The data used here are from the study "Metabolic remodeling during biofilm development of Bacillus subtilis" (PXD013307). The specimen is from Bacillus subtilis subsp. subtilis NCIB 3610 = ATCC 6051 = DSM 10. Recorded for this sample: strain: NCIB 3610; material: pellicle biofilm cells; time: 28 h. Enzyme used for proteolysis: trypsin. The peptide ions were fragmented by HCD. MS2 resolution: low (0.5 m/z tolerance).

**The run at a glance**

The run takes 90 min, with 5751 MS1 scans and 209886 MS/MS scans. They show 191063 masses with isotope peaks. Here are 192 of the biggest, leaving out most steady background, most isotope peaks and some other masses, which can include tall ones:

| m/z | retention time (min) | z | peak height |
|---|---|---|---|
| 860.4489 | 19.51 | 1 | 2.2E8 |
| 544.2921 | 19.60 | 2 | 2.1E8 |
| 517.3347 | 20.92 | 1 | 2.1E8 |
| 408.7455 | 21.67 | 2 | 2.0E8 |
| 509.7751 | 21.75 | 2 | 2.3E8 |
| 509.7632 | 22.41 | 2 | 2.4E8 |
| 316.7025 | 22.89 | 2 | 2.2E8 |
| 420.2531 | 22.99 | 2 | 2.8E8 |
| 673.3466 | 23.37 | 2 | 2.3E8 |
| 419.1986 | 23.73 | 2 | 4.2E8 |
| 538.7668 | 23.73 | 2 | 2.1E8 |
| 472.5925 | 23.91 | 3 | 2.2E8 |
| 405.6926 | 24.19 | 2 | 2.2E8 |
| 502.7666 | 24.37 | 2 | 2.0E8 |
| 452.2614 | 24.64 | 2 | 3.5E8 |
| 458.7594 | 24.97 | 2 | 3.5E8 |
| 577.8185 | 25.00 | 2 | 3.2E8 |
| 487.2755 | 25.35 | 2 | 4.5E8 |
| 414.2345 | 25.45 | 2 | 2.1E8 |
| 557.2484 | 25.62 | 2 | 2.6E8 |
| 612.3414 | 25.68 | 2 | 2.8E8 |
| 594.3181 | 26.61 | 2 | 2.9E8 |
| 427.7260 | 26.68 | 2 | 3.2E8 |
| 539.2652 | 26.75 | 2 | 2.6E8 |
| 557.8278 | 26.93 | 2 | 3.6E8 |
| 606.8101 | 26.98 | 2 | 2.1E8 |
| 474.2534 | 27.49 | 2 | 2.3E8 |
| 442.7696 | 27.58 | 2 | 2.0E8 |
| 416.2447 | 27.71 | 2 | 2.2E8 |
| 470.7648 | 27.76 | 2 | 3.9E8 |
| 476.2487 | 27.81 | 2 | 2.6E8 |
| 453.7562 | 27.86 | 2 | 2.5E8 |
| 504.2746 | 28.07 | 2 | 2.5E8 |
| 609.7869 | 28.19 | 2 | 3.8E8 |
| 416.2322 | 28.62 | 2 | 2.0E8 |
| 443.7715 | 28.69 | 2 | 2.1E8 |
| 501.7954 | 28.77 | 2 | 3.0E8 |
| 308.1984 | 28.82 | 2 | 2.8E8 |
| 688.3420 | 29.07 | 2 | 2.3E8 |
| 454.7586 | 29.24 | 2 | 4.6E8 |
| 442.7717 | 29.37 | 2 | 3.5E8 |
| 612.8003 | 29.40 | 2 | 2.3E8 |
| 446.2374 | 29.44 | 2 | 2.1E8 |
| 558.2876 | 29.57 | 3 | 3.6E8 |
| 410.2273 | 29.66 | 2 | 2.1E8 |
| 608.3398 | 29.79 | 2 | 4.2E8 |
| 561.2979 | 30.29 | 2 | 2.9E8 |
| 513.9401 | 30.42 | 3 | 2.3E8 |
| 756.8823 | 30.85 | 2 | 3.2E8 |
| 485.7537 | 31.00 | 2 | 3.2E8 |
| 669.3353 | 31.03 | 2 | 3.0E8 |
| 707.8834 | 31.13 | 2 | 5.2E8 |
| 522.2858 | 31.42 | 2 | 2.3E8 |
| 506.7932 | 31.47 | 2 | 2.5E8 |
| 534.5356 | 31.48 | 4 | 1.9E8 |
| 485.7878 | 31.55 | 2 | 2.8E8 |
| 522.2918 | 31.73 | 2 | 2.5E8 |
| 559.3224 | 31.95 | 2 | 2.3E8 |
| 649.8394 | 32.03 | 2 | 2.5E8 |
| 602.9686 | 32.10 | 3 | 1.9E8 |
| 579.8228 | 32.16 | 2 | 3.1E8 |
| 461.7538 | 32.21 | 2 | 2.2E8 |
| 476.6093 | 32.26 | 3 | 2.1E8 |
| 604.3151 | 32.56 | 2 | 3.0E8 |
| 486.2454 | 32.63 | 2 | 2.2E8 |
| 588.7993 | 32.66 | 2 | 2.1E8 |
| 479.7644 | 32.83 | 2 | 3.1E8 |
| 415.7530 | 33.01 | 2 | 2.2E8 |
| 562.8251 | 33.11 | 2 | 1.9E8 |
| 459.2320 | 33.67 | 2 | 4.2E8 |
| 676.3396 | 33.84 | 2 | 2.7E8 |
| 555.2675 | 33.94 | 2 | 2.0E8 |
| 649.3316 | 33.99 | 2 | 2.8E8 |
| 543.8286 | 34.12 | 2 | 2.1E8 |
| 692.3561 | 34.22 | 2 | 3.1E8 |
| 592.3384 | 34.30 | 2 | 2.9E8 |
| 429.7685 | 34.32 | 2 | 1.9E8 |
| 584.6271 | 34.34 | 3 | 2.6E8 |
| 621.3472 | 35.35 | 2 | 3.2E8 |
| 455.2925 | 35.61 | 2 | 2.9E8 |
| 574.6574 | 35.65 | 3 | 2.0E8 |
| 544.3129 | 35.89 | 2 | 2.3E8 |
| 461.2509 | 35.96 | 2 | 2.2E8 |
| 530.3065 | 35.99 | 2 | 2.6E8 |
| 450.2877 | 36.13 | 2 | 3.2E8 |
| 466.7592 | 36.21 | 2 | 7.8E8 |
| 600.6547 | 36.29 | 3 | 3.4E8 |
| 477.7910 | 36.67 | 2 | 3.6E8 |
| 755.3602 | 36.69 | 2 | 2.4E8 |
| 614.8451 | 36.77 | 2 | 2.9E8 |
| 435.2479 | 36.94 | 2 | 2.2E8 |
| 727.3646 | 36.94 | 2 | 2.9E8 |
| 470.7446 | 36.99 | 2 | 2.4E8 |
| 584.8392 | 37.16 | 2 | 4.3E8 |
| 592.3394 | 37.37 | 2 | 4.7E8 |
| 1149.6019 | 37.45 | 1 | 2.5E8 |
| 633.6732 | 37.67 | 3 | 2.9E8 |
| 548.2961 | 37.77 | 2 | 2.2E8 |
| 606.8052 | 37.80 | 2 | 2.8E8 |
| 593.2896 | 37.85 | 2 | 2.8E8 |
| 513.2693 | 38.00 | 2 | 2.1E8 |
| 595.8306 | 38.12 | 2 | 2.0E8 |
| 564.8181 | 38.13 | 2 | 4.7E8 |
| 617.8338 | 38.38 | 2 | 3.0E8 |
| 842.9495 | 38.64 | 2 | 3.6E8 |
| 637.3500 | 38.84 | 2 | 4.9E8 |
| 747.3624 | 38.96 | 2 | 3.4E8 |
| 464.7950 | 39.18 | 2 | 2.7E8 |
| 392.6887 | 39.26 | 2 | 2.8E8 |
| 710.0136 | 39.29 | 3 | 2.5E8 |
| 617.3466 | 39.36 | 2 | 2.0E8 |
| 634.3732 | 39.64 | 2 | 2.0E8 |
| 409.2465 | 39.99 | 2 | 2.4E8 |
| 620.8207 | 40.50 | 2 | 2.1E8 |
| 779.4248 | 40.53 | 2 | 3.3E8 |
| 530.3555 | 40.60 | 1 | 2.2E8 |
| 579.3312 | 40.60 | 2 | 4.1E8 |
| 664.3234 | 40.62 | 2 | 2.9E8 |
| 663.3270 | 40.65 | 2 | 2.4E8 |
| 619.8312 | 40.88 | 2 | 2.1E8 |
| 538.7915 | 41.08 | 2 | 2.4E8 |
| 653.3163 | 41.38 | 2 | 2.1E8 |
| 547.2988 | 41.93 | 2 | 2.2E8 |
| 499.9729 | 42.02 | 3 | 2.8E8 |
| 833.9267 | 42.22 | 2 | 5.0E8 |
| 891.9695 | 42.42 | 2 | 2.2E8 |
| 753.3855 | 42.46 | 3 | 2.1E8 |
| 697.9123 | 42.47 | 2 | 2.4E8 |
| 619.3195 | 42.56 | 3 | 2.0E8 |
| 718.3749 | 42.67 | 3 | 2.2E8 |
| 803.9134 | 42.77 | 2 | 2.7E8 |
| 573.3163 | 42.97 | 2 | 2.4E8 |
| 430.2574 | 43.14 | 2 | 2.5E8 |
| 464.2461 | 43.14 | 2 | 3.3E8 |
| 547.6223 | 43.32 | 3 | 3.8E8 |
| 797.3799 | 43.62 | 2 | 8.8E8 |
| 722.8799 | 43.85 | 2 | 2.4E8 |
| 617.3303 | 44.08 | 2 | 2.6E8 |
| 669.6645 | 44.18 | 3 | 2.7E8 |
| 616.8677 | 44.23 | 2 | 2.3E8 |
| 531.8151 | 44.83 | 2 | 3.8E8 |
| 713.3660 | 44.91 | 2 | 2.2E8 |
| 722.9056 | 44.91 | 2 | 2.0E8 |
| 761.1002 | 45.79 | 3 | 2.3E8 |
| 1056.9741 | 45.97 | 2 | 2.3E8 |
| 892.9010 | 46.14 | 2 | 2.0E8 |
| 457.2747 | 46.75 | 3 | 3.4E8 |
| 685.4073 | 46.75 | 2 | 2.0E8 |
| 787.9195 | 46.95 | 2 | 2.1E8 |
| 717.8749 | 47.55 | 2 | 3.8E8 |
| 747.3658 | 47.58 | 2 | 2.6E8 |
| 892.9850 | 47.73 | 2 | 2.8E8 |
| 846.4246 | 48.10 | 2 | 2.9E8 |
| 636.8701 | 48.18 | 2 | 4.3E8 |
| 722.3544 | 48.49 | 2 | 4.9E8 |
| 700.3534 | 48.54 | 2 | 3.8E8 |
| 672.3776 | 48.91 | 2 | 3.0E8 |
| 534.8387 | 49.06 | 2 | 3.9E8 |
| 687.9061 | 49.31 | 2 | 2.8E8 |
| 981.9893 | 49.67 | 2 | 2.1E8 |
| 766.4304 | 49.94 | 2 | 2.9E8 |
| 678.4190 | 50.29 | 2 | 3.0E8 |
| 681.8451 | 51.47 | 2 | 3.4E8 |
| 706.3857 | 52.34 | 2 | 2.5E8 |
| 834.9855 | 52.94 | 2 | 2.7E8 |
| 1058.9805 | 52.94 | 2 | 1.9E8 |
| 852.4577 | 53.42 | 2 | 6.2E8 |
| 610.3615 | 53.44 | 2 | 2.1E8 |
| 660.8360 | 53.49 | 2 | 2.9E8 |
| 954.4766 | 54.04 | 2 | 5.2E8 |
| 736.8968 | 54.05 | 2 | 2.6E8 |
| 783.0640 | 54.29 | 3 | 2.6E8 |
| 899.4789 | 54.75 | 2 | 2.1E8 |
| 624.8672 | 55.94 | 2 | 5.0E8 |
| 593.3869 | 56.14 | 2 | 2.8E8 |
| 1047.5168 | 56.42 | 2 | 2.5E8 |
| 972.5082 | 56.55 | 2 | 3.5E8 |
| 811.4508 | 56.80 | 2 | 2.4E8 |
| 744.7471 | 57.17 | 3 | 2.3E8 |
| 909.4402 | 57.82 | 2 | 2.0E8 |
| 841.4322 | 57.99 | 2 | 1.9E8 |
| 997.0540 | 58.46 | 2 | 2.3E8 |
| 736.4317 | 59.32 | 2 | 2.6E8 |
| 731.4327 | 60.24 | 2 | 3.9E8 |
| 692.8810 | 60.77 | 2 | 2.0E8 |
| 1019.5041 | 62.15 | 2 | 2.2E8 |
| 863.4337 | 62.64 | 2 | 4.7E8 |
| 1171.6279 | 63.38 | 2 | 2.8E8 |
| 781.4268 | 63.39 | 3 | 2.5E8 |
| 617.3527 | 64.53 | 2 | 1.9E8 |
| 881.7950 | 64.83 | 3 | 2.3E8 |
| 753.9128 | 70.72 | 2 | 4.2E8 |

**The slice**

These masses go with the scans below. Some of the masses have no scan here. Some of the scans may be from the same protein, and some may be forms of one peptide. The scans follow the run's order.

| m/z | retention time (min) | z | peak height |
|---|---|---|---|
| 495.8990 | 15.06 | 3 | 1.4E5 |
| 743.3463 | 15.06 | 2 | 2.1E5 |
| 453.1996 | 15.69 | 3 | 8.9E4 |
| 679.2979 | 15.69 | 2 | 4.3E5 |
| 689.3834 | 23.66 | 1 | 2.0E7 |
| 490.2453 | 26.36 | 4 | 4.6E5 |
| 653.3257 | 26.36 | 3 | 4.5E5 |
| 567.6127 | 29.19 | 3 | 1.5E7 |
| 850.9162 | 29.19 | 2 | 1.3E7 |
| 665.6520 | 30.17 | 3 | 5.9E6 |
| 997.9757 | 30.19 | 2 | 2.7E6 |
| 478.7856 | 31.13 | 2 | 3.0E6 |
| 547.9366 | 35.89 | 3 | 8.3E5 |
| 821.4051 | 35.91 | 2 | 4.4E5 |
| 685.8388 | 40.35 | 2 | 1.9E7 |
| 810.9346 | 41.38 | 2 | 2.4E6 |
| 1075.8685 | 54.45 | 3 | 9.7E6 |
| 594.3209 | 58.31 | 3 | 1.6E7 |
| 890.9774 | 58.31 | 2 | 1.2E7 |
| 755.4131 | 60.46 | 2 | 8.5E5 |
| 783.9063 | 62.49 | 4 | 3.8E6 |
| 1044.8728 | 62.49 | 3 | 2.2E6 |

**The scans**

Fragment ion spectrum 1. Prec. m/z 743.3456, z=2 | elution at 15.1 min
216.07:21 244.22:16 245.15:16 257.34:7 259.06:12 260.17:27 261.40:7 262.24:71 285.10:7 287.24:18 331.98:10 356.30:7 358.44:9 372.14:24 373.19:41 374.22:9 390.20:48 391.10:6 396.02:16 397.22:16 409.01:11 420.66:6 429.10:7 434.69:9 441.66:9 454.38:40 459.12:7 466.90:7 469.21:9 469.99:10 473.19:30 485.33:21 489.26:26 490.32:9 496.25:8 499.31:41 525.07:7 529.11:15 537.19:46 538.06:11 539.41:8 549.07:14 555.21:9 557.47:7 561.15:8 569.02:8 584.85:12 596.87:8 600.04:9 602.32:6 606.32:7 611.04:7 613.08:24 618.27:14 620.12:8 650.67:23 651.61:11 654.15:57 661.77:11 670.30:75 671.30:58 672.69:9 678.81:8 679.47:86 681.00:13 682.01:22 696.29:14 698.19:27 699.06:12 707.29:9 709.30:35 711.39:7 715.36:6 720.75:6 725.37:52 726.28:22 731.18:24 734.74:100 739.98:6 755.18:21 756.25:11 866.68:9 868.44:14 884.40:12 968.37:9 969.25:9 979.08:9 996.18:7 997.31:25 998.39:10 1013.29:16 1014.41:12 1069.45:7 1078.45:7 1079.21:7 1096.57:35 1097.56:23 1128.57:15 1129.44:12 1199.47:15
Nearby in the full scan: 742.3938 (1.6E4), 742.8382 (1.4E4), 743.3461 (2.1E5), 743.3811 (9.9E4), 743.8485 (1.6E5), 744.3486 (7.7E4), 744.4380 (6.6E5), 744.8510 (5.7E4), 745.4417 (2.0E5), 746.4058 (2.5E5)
Candidate sequences:
#1 KGTADEEHEVQDK | very strong
From: Uncharacterized PIN and TRAM-domain containing protein YacL (yacL, Q06754)
Assignments: y2-18 = 244.22 | a3 = 259.06 | y2 = 262.24 | b3 = 287.24 | y3-18 = 372.14 | y3 = 390.20 | y3 13C = 391.10 | b5 = 473.19 | y4 = 489.26 | y4 13C = 490.32 | b9^2 = 499.31 | b6 = 602.32 | y5 = 618.27 | b12^2 or y12-18^2 = 670.30 | y12^2 = 679.47 | b7 = 731.18 | precursor-18^2 = 734.74 | y6 = 755.18 | y6 13C = 756.25 | b8 = 868.44 | y7 = 884.40 | b9 = 997.31 | b9 13C = 998.39 | y8 = 1013.29 | y8 13C = 1014.41 | b10-18 = 1078.45 | b10 = 1096.57 | b10 13C = 1097.56 | y9 = 1128.57 | y9 13C = 1129.44 | y10 = 1199.47

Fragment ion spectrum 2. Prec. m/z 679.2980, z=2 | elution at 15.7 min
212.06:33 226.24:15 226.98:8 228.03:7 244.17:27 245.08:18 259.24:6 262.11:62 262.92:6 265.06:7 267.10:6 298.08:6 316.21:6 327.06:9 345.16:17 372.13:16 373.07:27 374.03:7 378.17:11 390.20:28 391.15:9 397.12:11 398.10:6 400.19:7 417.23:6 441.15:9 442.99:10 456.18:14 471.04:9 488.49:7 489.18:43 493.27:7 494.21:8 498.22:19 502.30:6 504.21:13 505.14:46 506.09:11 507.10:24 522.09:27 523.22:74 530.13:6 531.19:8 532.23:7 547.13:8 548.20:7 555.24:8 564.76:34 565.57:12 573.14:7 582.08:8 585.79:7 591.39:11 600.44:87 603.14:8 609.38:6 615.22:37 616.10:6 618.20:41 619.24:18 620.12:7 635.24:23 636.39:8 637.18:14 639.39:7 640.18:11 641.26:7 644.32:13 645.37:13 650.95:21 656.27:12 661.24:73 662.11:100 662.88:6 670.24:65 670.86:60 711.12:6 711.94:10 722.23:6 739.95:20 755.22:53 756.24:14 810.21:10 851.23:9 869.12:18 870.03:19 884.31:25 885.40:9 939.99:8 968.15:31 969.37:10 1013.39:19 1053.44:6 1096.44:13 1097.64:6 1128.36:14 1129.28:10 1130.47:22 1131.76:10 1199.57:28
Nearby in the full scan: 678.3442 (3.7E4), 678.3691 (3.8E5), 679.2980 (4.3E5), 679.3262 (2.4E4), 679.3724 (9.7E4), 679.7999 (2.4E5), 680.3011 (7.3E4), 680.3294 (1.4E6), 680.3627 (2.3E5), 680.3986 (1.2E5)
Against scan 1, the neutral mass is about 128.10 Da lighter. The peaks in common include that scan's y3, y4, y5, y6, y7, y8, y9 and y10. Shifted by that mass: scan 1's b5 to 345.16 (b4 here), b7 to 603.14 (b6 here), b9 to 869.12 (b8 here), b10 to 968.15 (b9 here).
Candidate sequences:
#1 GTADEEHEVQDK | very strong
From: Uncharacterized PIN and TRAM-domain containing protein YacL (yacL, Q06754)
Assignments: b3-18 = 212.06 | y2 = 262.11 | b4-18 = 327.06 | b4 = 345.16 | y3-18 = 372.13 | y3-17 = 373.07 | y3-17 13C = 374.03 | y6^2 = 378.17 | y3 = 390.20 | y3 13C = 391.15 | b5-18 = 456.18 | y4 = 489.18 | y8^2 = 507.10 | y9^2 = 564.76 | y10^2 = 600.44 | b6 = 603.14 | y5 = 618.20 | y5 13C = 619.24 | y11^2 = 650.95 | precursor-18^2 = 670.24 | b7-18 = 722.23 | y6 = 755.22 | y6 13C = 756.24 | b8-18 = 851.23 | b8 = 869.12 | y7 = 884.31 | y7 13C = 885.40 | b9 = 968.15 | y8 = 1013.39 | b10 = 1096.44 | y9 = 1128.36 | y9 13C = 1129.28 | y10 = 1199.57

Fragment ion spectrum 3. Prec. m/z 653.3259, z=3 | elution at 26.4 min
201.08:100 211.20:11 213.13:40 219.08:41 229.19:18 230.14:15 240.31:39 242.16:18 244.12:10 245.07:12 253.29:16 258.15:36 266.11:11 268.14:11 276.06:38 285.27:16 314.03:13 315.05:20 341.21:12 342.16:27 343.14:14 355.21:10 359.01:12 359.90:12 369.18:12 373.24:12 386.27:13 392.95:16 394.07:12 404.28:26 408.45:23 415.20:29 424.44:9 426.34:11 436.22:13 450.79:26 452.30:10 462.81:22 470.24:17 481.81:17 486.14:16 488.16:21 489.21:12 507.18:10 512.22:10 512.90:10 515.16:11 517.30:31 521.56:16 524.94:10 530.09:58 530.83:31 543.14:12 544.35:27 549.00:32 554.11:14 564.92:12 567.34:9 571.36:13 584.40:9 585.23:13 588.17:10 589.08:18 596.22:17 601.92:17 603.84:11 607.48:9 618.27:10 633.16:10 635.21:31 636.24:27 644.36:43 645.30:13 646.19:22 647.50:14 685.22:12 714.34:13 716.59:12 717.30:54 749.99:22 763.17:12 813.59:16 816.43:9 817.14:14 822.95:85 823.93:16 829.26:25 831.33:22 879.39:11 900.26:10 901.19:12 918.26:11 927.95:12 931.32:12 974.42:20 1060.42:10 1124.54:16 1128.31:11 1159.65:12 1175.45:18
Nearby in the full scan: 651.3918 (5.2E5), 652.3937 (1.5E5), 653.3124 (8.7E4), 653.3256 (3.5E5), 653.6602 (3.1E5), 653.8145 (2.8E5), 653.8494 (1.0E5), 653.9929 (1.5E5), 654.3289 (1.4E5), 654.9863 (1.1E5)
Candidate sequences:
#1 EALPDEKDEDVAEIKEK | very strong
From: Teichuronic acid biosynthesis protein TuaF (tuaF, O32269)
Assignments: b2 = 201.08 | y2 = 276.06 | b3 = 314.03 | y3 = 404.28 | y4 = 517.30 | y9^2 = 530.83 | y14^3 = 549.00 | y10^2 = 588.17 | y5 = 646.19 | y6 = 717.30 | y7 = 816.43 | y14^2 = 822.95 | y15^2 = 879.39 | y8 = 931.32 | y9 = 1060.42 | y10 = 1175.45

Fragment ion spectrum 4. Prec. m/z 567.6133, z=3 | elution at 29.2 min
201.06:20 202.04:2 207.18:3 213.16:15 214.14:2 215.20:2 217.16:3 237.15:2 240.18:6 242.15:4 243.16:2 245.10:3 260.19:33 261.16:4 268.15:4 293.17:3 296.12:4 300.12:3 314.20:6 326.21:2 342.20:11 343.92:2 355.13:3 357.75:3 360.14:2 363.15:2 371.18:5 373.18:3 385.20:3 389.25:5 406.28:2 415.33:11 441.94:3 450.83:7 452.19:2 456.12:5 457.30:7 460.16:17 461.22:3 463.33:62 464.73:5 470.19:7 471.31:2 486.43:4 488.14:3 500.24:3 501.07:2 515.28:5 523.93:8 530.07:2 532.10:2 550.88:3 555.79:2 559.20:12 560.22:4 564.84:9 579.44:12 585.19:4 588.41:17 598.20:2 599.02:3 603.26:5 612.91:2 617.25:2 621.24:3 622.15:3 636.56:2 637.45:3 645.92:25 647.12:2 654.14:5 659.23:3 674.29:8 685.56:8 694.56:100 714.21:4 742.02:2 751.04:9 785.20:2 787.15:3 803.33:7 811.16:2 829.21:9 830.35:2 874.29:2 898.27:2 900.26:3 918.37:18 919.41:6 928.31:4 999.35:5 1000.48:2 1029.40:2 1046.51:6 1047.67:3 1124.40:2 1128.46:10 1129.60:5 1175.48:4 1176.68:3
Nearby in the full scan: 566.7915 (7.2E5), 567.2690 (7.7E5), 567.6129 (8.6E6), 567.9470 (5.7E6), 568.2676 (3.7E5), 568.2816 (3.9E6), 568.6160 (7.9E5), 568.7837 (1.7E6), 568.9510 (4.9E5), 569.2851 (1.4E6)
Against scan 3, this peptide measures about 257.14 Da lighter. Shared peaks include scan 3's b2 and b3. Moved by the same mass: that scan's y4 to 260.19 (y2 here), y5 to 389.25 (y3 here), y6 to 460.16 (y4 here), y7 to 559.20 (y5 here), y8 to 674.29 (y6 here).
Candidate sequences:
#1 EALPDEKDEDVAEIK | very strong
From: Teichuronic acid biosynthesis protein TuaF (tuaF, O32269)
Assignments: b2 = 201.06 | y2-18 = 242.15 | y2 = 260.19 | b3-18 = 296.12 | b3 = 314.20 | y3-18 = 371.18 | y3 = 389.25 | y4 = 460.16 | y4 13C = 461.22 | y12^3 = 463.33 | y5 = 559.20 | y5 13C = 560.22 | y10-18^2 = 579.44 | y10^2 = 588.41 | b11^2 = 621.24 | y11^2 = 645.92 | y6 = 674.29 | y12^2 = 694.56 | y13^2 = 751.04 | y7 = 803.33 | b8 = 898.27 | y8 = 918.37 | y8 13C = 919.41 | y9 = 1046.51 | y9 13C = 1047.67 | b10-18 = 1124.40 | y10 = 1175.48 | y10 13C = 1176.68

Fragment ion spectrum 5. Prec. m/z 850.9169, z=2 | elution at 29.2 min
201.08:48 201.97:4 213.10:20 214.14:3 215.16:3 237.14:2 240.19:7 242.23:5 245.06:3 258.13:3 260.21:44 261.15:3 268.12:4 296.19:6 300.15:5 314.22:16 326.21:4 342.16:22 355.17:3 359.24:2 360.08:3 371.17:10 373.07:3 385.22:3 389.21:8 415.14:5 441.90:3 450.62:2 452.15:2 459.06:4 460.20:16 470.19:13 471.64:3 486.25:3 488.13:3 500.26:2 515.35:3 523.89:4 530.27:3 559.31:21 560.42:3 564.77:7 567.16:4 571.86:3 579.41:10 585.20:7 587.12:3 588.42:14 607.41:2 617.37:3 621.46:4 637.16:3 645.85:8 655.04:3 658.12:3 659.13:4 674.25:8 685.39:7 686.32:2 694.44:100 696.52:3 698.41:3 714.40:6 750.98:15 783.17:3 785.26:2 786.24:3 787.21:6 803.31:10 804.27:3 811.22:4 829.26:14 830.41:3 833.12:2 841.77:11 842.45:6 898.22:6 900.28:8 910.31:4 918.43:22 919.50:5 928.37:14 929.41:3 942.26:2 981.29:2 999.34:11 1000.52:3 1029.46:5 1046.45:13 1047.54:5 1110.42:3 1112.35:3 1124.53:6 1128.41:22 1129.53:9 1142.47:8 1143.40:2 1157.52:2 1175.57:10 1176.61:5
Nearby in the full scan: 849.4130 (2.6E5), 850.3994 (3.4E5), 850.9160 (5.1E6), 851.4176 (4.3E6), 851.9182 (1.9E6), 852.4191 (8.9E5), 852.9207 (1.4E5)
The same neutral mass as scan 4, in a different charge state and at about the same time. Recurring here: scan 4's y7, y8, y9, y10, y10^2, y11^2, y12^2 and y13^2.
Candidate sequences:
#1 EALPDEKDEDVAEIK | very strong
From: Teichuronic acid biosynthesis protein TuaF (tuaF, O32269)
Assignments: b2 = 201.08 | y2 = 260.21 | b3-18 = 296.19 | b3 = 314.22 | y3-18 = 371.17 | y3 = 389.21 | y4 = 460.20 | y5 = 559.31 | y5 13C = 560.42 | y10-18^2 = 579.41 | y10^2 = 588.42 | y11^2 = 645.85 | y12^2 = 694.44 | y13^2 = 750.98 | y7 = 803.31 | y7 13C = 804.27 | precursor-18^2 = 841.77 | y8 = 918.43 | y8 13C = 919.50 | y9-17 = 1029.46 | y9 = 1046.45 | y9 13C = 1047.54 | b10-18 = 1124.53 | b10 = 1142.47 | b10 13C = 1143.40 | y10-18 = 1157.52 | y10 = 1175.57 | y10 13C = 1176.61

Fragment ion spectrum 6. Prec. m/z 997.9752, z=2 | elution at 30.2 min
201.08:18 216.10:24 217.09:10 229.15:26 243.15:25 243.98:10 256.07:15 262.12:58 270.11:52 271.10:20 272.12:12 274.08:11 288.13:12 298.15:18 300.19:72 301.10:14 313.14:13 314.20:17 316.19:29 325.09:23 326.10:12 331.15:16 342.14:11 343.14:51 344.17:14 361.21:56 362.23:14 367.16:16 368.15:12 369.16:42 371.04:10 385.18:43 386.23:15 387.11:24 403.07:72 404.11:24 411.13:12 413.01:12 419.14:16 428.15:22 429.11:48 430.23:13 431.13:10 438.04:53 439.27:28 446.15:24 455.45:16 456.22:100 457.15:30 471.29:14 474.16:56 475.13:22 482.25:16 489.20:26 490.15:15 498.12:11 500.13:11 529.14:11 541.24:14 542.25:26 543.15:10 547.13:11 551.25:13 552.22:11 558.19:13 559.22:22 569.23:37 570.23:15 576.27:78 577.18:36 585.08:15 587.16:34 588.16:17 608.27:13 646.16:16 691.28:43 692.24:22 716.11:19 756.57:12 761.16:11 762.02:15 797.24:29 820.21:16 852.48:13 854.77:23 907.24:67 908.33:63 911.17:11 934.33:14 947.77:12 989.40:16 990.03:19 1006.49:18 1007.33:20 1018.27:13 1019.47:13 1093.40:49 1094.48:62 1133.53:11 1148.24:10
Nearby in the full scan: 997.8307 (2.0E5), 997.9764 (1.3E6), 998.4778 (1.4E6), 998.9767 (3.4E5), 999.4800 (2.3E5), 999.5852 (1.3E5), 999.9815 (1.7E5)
Candidate sequences:
#1 SSIDALEGESVSEDSKVDK | very strong
From: Teichuronic acid biosynthesis protein TuaF (tuaF, O32269)
Assignments: y2 = 262.12 | b3-18 = 270.11 | b3 = 288.13 | y3 = 361.21 | y3 13C = 362.23 | b4-18 = 385.18 | b4-18 13C = 386.23 | b4 = 403.07 | b4 13C = 404.11 | a5 = 446.15 | b5-18 = 456.22 | b5-18 13C = 457.15 | b5 = 474.16 | b5 13C = 475.13 | y4 = 489.20 | a6 or y5-17 = 559.22 | b6-18 = 569.23 | b6-18 13C = 570.23 | y5 = 576.27 | y5 13C = 577.18 | b6 = 587.16 | b6 13C = 588.16 | y6 = 691.28 | y6 13C = 692.24 | b7 = 716.11 | y7 = 820.21 | y8 = 907.24 | y9 = 1006.49 | y10 = 1093.40

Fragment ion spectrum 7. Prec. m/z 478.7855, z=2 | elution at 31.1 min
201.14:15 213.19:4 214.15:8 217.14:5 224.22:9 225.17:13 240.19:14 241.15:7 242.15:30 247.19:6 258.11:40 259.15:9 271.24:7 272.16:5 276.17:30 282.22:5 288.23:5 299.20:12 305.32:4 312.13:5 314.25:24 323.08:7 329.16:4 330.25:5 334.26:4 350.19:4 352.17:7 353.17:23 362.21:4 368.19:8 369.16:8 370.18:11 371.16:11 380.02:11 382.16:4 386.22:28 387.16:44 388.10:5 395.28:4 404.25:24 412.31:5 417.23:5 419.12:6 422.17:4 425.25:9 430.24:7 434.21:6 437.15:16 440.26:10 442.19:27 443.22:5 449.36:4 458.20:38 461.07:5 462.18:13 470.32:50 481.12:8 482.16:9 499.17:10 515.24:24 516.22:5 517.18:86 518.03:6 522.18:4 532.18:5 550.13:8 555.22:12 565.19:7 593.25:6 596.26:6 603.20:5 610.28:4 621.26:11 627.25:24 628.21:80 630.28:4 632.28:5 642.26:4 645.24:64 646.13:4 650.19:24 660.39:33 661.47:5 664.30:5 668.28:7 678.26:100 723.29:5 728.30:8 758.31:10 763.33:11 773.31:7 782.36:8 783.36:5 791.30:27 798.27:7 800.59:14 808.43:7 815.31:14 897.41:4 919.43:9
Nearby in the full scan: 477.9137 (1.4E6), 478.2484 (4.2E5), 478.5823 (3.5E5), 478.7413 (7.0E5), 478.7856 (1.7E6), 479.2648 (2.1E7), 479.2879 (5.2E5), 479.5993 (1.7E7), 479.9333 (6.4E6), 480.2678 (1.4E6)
Candidate sequences:
#1 RGLDILNR | strong
From: Uncharacterized PIN and TRAM-domain containing protein YacL (yacL, Q06754)
Assignments: b2 = 214.15 | y4^2 = 258.11 | a3 = 299.20 | b4-17 = 425.25 | b4 = 442.19 | b4 13C = 443.22 | y4 = 515.24 | y4 13C = 516.22 | b5 = 555.22 | y5 = 630.28 | b6 = 668.28 | y7 = 800.59

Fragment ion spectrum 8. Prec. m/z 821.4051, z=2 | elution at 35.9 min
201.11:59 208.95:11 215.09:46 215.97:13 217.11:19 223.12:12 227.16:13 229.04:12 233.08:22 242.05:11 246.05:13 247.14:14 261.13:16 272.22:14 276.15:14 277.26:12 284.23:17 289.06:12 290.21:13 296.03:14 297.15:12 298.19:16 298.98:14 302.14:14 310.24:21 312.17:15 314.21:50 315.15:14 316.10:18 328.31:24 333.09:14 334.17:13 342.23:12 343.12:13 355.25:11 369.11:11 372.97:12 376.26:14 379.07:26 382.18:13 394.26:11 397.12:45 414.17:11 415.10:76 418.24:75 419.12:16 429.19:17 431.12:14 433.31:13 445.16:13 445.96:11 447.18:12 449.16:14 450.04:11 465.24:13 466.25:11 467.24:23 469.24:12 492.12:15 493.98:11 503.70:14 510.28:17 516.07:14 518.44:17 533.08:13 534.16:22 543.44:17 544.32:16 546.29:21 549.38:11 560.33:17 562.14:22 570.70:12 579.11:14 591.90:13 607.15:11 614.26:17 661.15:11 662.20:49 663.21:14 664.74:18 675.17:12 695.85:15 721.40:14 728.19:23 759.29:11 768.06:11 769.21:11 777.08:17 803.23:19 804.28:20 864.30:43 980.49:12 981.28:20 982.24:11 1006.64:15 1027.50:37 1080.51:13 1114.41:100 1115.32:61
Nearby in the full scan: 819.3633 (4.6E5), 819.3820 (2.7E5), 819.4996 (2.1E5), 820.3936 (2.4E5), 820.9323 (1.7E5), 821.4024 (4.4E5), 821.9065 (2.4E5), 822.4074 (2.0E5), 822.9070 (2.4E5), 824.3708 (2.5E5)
Candidate sequences:
#1 SLLTLSYSDEDKDR | very strong
From: Teichuronic acid biosynthesis protein TuaF (tuaF, O32269)
Assignments: b2 = 201.11 | y2 = 290.21 | b3 = 314.21 | b4-18 = 397.12 | b4 = 415.10 | y3 = 418.24 | y3 13C = 419.12 | b5-18 = 510.28 | y5 = 662.20 | y5 13C = 663.21 | y6-18 = 759.29 | y7 = 864.30 | b9 = 980.49 | y8 = 1027.50 | y9 = 1114.41 | y9 13C = 1115.32

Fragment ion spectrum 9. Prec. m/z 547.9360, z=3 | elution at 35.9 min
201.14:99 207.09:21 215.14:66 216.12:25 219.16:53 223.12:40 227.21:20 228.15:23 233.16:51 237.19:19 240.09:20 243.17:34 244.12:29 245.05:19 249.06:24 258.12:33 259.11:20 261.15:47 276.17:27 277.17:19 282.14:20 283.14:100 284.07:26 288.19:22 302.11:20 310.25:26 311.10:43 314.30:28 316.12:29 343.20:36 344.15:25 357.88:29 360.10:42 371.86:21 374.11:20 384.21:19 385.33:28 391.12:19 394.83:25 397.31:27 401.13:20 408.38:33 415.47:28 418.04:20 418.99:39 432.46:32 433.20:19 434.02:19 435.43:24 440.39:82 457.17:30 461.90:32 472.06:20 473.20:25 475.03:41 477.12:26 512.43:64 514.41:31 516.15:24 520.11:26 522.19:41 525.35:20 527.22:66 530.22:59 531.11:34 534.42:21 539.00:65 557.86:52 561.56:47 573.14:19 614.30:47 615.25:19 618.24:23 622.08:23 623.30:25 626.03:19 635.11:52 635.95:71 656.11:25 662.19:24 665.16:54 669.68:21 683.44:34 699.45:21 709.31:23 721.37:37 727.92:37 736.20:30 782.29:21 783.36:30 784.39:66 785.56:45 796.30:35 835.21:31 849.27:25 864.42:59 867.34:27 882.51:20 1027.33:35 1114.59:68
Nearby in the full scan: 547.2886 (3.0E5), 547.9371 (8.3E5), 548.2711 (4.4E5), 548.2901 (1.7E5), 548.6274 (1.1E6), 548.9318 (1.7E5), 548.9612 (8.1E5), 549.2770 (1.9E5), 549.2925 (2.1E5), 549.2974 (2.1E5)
Same neutral mass as scan 8, in a different charge state and at about the same time. Shared peaks include scan 8's b2, b3, b4, y5, y7, y8 and y9.
Candidate sequences:
#1 SLLTLSYSDEDKDR | very strong
From: Teichuronic acid biosynthesis protein TuaF (tuaF, O32269)
Assignments: b2 = 201.14 | b3 = 314.30 | b4-18 = 397.31 | b4 = 415.47 | y8^2 = 514.41 | y9^2 = 557.86 | y10^2 = 614.30 | y5 = 662.19 | y11^2 = 665.16 | y12^2 = 721.37 | y7 = 864.42 | y8 = 1027.33 | y9 = 1114.59

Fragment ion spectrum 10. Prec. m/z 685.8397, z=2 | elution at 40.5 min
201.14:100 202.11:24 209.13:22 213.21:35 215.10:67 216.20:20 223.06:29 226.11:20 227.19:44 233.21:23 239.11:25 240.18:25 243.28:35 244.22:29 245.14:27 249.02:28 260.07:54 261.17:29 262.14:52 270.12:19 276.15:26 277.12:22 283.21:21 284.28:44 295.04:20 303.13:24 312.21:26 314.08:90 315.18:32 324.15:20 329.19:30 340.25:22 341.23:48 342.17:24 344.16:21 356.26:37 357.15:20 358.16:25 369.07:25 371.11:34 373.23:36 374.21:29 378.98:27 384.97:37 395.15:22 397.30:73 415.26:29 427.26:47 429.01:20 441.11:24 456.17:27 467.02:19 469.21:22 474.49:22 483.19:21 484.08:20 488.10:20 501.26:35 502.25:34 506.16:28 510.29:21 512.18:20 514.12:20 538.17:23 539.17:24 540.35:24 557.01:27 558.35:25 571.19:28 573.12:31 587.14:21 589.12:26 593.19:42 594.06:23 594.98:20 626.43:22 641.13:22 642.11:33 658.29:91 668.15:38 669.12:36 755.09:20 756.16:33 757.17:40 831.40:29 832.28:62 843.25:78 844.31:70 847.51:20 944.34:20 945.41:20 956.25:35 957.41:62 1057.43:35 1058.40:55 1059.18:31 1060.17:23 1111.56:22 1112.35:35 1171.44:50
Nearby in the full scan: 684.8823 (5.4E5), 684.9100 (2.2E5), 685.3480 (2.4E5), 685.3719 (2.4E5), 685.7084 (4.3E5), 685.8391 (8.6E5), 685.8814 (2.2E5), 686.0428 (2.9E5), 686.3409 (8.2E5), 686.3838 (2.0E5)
Compared with scan 9, this peptide measures about 271.12 Da lighter. Recurring here: that scan's b2, b3 and b4. Moved by the same mass: that scan's y7 to 593.19 (y5 here), y8 to 756.16 (y6 here), y9 to 843.25 (y7 here).
Candidate sequences:
#1 SLLTLSYSDEDK | very strong
From: Teichuronic acid biosynthesis protein TuaF (tuaF, O32269)
Assignments: b2 = 201.14 | y2 = 262.14 | b3 = 314.08 | b4 = 415.26 | y4-18 = 488.10 | y4 = 506.16 | b5-18 = 510.29 | y5 = 593.19 | y6 = 756.16 | y7 = 843.25 | y8 = 956.25 | y9 = 1057.43

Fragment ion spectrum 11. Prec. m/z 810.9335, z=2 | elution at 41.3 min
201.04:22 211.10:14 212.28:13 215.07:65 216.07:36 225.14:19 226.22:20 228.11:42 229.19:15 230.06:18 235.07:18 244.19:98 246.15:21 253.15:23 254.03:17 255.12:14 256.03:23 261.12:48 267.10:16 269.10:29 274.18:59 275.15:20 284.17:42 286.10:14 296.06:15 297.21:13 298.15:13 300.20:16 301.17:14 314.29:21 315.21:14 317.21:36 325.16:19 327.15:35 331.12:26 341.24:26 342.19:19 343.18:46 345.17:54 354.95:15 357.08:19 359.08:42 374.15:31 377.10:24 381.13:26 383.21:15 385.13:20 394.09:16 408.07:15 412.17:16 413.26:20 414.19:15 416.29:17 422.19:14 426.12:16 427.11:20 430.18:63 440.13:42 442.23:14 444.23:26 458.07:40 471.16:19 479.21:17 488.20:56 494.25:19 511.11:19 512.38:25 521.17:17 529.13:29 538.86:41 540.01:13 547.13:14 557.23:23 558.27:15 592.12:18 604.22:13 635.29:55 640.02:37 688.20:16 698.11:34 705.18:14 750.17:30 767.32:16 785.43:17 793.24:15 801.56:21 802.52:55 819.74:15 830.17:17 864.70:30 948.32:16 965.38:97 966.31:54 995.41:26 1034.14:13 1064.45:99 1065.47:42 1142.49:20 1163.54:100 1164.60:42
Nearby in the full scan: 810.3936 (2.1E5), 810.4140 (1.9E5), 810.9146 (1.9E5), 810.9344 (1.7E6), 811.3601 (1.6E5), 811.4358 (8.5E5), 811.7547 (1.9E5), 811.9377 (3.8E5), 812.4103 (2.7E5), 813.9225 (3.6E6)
Candidate sequences:
#1 LTSGVVVTNDFNLNK | very strong
From: Uncharacterized PIN and TRAM-domain containing protein YacL (yacL, Q06754)
Assignments: b2 = 215.07 | y2 = 261.12 | a3 = 274.18 | b3-18 = 284.17 | a4 = 331.12 | b4 = 359.08 | y3 = 374.15 | a5 = 430.18 | b5-18 = 440.13 | b5 = 458.07 | y4-17 = 471.16 | y4 = 488.20 | b6 = 557.23 | y5 = 635.29 | y6 = 750.17 | y8 = 965.38 | y8 13C = 966.31 | y9 = 1064.45 | y9 13C = 1065.47 | y10 = 1163.54 | y10 13C = 1164.60

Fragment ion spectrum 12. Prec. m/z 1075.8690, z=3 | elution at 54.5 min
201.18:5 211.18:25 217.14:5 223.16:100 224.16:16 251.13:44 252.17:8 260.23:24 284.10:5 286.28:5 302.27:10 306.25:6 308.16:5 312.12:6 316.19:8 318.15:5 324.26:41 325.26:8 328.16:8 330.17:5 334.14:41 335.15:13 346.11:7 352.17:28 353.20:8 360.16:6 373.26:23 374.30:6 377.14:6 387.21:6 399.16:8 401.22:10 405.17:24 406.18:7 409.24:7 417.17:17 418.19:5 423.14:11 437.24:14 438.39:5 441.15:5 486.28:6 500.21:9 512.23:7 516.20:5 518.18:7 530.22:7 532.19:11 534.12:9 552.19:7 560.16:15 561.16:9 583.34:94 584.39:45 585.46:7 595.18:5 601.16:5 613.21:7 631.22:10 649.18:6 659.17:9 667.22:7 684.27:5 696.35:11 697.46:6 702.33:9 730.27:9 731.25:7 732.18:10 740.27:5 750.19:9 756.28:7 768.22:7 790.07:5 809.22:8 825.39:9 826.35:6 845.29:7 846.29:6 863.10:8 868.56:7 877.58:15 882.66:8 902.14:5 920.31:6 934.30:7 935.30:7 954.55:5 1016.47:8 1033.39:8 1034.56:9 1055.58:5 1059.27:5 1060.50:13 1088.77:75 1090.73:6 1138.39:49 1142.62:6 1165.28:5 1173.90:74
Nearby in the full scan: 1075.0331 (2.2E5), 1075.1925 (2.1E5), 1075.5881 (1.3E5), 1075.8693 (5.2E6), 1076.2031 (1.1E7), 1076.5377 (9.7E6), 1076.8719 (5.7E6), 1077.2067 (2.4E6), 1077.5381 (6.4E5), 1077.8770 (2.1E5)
Candidate sequences:
#1 SYTAEDTLAVGSYDHPVYNSTEEIPLLLK | very strong
From: Teichuronic acid biosynthesis protein TuaF (tuaF, O32269)
Assignments: a2 = 223.16 | b2 = 251.13 | y2 = 260.23 | a3 = 324.26 | b3-18 or b6^2 = 334.14 | b3 = 352.17 | b3 13C = 353.20 | y3 = 373.26 | y3 13C = 374.30 | b4-18 = 405.17 | b4-18 13C = 406.18 | b4 = 423.14 | y4 = 486.28 | b5-18 = 534.12 | b5 = 552.19 | y5 = 583.34 | y5 13C = 584.39 | b6-18 = 649.18 | b6 = 667.22 | y6 = 696.35 | y6 13C = 697.46 | b7-18 = 750.19 | b7 = 768.22 | y7 = 825.39 | y7 13C = 826.35 | y8 = 954.55 | y17^2 = 1016.47 | y9 = 1055.58 | y10 = 1142.62

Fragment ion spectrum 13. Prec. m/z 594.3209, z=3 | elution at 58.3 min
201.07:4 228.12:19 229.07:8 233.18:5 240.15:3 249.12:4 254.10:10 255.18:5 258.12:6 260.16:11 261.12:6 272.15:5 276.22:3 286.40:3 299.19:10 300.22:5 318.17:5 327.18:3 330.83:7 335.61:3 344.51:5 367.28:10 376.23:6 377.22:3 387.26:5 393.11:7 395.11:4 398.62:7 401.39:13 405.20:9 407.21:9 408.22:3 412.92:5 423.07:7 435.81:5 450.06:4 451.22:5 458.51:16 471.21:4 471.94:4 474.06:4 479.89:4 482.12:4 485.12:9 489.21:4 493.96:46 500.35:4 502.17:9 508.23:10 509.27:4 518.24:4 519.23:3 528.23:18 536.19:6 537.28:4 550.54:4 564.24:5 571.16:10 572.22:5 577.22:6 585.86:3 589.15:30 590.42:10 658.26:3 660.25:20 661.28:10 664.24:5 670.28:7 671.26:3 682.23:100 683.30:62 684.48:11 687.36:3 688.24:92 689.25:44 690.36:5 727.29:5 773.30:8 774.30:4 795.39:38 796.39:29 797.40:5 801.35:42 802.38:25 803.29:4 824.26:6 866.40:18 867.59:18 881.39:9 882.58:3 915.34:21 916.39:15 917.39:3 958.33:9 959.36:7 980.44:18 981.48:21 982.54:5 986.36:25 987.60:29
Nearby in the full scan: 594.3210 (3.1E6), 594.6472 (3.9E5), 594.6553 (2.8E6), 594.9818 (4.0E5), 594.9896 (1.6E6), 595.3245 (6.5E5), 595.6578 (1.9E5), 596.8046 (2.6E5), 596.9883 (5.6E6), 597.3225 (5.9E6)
Candidate sequences:
#1 DRTESVLNAISSTFLK | very strong
From: Teichuronic acid biosynthesis protein TuaF (tuaF, O32269)
Assignments: b2-18 = 254.10 | y2 = 260.16 | b7^2 = 401.39 | y3 = 407.21 | y3 13C = 408.22 | b9^2 = 493.96 | b4 = 502.17 | y4 = 508.23 | y4 13C = 509.27 | b5-18 = 571.16 | y5-18 = 577.22 | b5 = 589.15 | a6 = 660.25 | y6-18 = 664.24 | y6 = 682.23 | b6 = 688.24 | b6 13C = 689.25 | a7 = 773.30 | y7 = 795.39 | b7 = 801.35 | b7 13C = 802.38 | y8 = 866.40 | b8 = 915.34 | b8 13C = 916.39 | y9 = 980.44 | b9 = 986.36

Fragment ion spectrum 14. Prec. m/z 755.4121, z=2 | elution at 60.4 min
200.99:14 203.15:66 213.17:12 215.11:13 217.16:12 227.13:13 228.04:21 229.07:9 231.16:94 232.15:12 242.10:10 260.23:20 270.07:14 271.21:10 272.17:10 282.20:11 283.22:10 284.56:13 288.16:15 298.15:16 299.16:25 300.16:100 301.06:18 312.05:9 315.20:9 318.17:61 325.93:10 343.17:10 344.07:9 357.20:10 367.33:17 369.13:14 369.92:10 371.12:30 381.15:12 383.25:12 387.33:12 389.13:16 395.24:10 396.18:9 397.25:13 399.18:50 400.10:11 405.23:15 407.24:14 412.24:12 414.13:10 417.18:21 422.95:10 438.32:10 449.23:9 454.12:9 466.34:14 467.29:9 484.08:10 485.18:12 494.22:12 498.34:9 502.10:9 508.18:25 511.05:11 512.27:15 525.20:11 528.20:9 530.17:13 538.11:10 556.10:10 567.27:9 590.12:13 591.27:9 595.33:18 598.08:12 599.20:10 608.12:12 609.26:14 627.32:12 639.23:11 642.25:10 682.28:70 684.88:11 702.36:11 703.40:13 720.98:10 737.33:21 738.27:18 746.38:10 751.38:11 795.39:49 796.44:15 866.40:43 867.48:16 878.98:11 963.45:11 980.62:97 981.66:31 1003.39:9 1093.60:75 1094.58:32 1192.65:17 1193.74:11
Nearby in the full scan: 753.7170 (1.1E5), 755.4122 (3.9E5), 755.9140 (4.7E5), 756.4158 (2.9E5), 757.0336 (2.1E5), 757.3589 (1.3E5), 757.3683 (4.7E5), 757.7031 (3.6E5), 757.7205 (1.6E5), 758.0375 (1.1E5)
Against scan 13, the neutral mass is about 271.13 Da lighter. Shared peaks include that scan's y2, y3, y4, y6, y7, y8 and y9. Shifted by that mass: that scan's b4 to 231.16 (b2 here), b5 to 318.17 (b3 here), b6 to 417.18 (b4 here), b7 to 530.17 (b5 here).
Candidate sequences:
#1 TESVLNAISSTFLK | very strong
From: Teichuronic acid biosynthesis protein TuaF (tuaF, O32269)
Assignments: a2 = 203.15 | b2-18 = 213.17 | b2 = 231.16 | y2 = 260.23 | b3-18 = 300.16 | b3 = 318.17 | b4-18 = 399.18 | b4-18 13C = 400.10 | y3 = 407.24 | b4 = 417.18 | y4 = 508.18 | b5-18 = 512.27 | b5 = 530.17 | y5 = 595.33 | b6-17 = 627.32 | y6 = 682.28 | precursor-18^2 = 746.38 | y7 = 795.39 | y7 13C = 796.44 | y8 = 866.40 | y8 13C = 867.48 | y9 = 980.62 | y9 13C = 981.66 | y10 = 1093.60 | y10 13C = 1094.58 | y11 = 1192.65 | y11 13C = 1193.74

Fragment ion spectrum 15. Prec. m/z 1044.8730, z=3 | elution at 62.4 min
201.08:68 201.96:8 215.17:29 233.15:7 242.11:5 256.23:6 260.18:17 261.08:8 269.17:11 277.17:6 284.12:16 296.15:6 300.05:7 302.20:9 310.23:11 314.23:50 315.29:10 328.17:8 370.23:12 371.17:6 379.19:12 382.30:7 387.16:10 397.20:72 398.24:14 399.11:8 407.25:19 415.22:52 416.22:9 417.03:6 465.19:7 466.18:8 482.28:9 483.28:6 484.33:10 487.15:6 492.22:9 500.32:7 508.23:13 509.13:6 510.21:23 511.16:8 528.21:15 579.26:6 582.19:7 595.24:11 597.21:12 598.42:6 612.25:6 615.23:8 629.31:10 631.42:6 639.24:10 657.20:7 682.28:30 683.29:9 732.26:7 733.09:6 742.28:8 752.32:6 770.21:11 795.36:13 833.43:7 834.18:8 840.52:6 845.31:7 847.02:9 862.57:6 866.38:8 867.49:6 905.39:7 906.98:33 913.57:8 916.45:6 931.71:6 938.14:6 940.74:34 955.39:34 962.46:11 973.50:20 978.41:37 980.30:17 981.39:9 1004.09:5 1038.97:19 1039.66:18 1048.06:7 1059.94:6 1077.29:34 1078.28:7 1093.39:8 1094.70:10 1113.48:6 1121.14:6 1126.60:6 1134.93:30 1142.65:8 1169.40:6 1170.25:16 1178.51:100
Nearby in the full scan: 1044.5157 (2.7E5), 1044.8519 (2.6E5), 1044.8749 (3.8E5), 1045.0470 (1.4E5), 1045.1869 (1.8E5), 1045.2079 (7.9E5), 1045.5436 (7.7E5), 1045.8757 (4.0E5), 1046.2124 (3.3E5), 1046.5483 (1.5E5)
Compared with scan 13, this peptide measures about 1351.66 Da heavier. Shared peaks include scan 13's y2, y3, y4, y6, y7 and y8.
Candidate sequences:
#1 SLLTLSYSDEDKDRTESVLNAISSTFLK | very strong
From: Teichuronic acid biosynthesis protein TuaF (tuaF, O32269)
Assignments: b2 = 201.08 | y2-18 = 242.11 | y2 = 260.18 | b3-18 = 296.15 | b3 = 314.23 | a4 = 387.16 | b4-18 = 397.20 | b4-18 13C = 398.24 | y3 = 407.25 | b4 = 415.22 | b4 13C = 416.22 | a5 = 500.32 | y4 = 508.23 | b5-18 = 510.21 | b5-18 13C = 511.16 | b5 = 528.21 | y5 = 595.24 | b6-18 or y11^2 = 597.21 | b6 = 615.23 | y6 = 682.28 | y6 13C = 683.29 | y7 = 795.36 | y15^2 = 833.43 | b23^3 = 847.02 | y8 = 866.38 | y24^3 = 906.98 | y25^3 = 940.74 | y17^2 = 955.39 | b9-18 or y9-18 = 962.46 | y26^3 = 978.41 | b9 or y9 = 980.30 | precursor-18^3 = 1038.97 | y19^2 or b19^2 = 1077.29 | y20^2 = 1134.93 | y21^2 = 1178.51

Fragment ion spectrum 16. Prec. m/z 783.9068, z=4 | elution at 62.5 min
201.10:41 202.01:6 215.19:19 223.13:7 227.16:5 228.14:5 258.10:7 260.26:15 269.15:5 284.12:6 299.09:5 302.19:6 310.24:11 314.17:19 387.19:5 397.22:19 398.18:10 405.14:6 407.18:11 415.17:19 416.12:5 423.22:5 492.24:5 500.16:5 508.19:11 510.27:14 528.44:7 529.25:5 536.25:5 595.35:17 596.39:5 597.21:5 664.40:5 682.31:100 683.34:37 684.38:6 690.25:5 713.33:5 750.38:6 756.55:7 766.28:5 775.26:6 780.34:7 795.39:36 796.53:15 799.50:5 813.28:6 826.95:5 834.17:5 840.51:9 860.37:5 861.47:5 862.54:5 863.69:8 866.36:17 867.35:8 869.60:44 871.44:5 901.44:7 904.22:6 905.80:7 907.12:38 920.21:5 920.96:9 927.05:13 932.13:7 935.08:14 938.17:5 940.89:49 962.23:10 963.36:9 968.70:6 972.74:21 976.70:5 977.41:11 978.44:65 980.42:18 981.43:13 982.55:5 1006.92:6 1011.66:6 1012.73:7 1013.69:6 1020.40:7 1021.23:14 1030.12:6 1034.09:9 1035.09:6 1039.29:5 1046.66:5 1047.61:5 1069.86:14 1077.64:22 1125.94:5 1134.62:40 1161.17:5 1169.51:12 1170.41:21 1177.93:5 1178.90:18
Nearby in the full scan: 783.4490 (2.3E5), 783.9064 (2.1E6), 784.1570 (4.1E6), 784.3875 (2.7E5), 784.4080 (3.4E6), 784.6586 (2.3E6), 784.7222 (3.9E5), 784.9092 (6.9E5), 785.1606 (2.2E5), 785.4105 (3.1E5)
Same neutral mass as scan 15, in a different charge state and at about the same time. Recurring here: scan 15's y5, y6, y7, y8, y20^2, y24^3, y25^3 and y26^3.
Candidate sequences:
#1 SLLTLSYSDEDKDRTESVLNAISSTFLK | very strong
From: Teichuronic acid biosynthesis protein TuaF (tuaF, O32269)
Assignments: b2 = 201.10 | y2 = 260.26 | b3 = 314.17 | b4-18 = 397.22 | y3 = 407.18 | b4 = 415.17 | b4 13C = 416.12 | y4 = 508.19 | b5-18 = 510.27 | y5 = 595.35 | y5 13C = 596.39 | y6 = 682.31 | y6 13C = 683.34 | y7 = 795.39 | y7 13C = 796.53 | y8 = 866.36 | y8 13C = 867.35 | y24^3 = 907.12 | y25^3 = 940.89 | y26^3 = 978.44 | b9 or y9 = 980.42 | b18^2 = 1020.40 | y20^2 = 1134.62

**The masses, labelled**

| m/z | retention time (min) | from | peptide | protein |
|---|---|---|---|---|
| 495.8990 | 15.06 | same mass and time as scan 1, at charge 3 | KGTADEEHEVQDK | yacL |
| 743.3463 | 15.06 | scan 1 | KGTADEEHEVQDK | yacL |
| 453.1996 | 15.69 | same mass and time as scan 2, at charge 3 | GTADEEHEVQDK | yacL |
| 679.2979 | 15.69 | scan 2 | GTADEEHEVQDK | yacL |
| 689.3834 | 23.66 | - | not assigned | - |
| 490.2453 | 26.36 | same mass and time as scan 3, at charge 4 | EALPDEKDEDVAEIKEK | tuaF |
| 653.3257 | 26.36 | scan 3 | EALPDEKDEDVAEIKEK | tuaF |
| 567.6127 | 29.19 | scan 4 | EALPDEKDEDVAEIK | tuaF |
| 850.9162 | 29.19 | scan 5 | EALPDEKDEDVAEIK | tuaF |
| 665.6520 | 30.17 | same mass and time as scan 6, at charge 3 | SSIDALEGESVSEDSKVDK | tuaF |
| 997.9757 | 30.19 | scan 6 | SSIDALEGESVSEDSKVDK | tuaF |
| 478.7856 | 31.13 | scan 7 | RGLDILNR | yacL |
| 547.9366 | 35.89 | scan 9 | SLLTLSYSDEDKDR | tuaF |
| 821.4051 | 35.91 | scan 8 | SLLTLSYSDEDKDR | tuaF |
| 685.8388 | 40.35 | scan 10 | SLLTLSYSDEDK | tuaF |
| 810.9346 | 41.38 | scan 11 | LTSGVVVTNDFNLNK | yacL |
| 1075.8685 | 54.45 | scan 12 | SYTAEDTLAVGSYDHPVYNSTEEIPLLLK | tuaF |
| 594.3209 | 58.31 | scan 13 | DRTESVLNAISSTFLK | tuaF |
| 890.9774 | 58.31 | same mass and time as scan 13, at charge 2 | DRTESVLNAISSTFLK | tuaF |
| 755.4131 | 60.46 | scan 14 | TESVLNAISSTFLK | tuaF |
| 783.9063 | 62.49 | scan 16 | SLLTLSYSDEDKDRTESVLNAISSTFLK | tuaF |
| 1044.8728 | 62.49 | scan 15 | SLLTLSYSDEDKDRTESVLNAISSTFLK | tuaF |

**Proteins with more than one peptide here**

- Scans 1, 2, 7 and 11: 4 peptides of Uncharacterized PIN and TRAM-domain containing protein YacL (yacL, Q06754). These scans cover residues 153-165, 220-227 and 259-273 of its 366 residues.
- Scans 3, 4, 5, 6, 8, 9, 10, 12, 13, 14, 15 and 16: 9 peptides of Teichuronic acid biosynthesis protein TuaF (tuaF, O32269). These scans cover residues 42-70, 77-93, 102-129 and 144-162 of its 226 residues.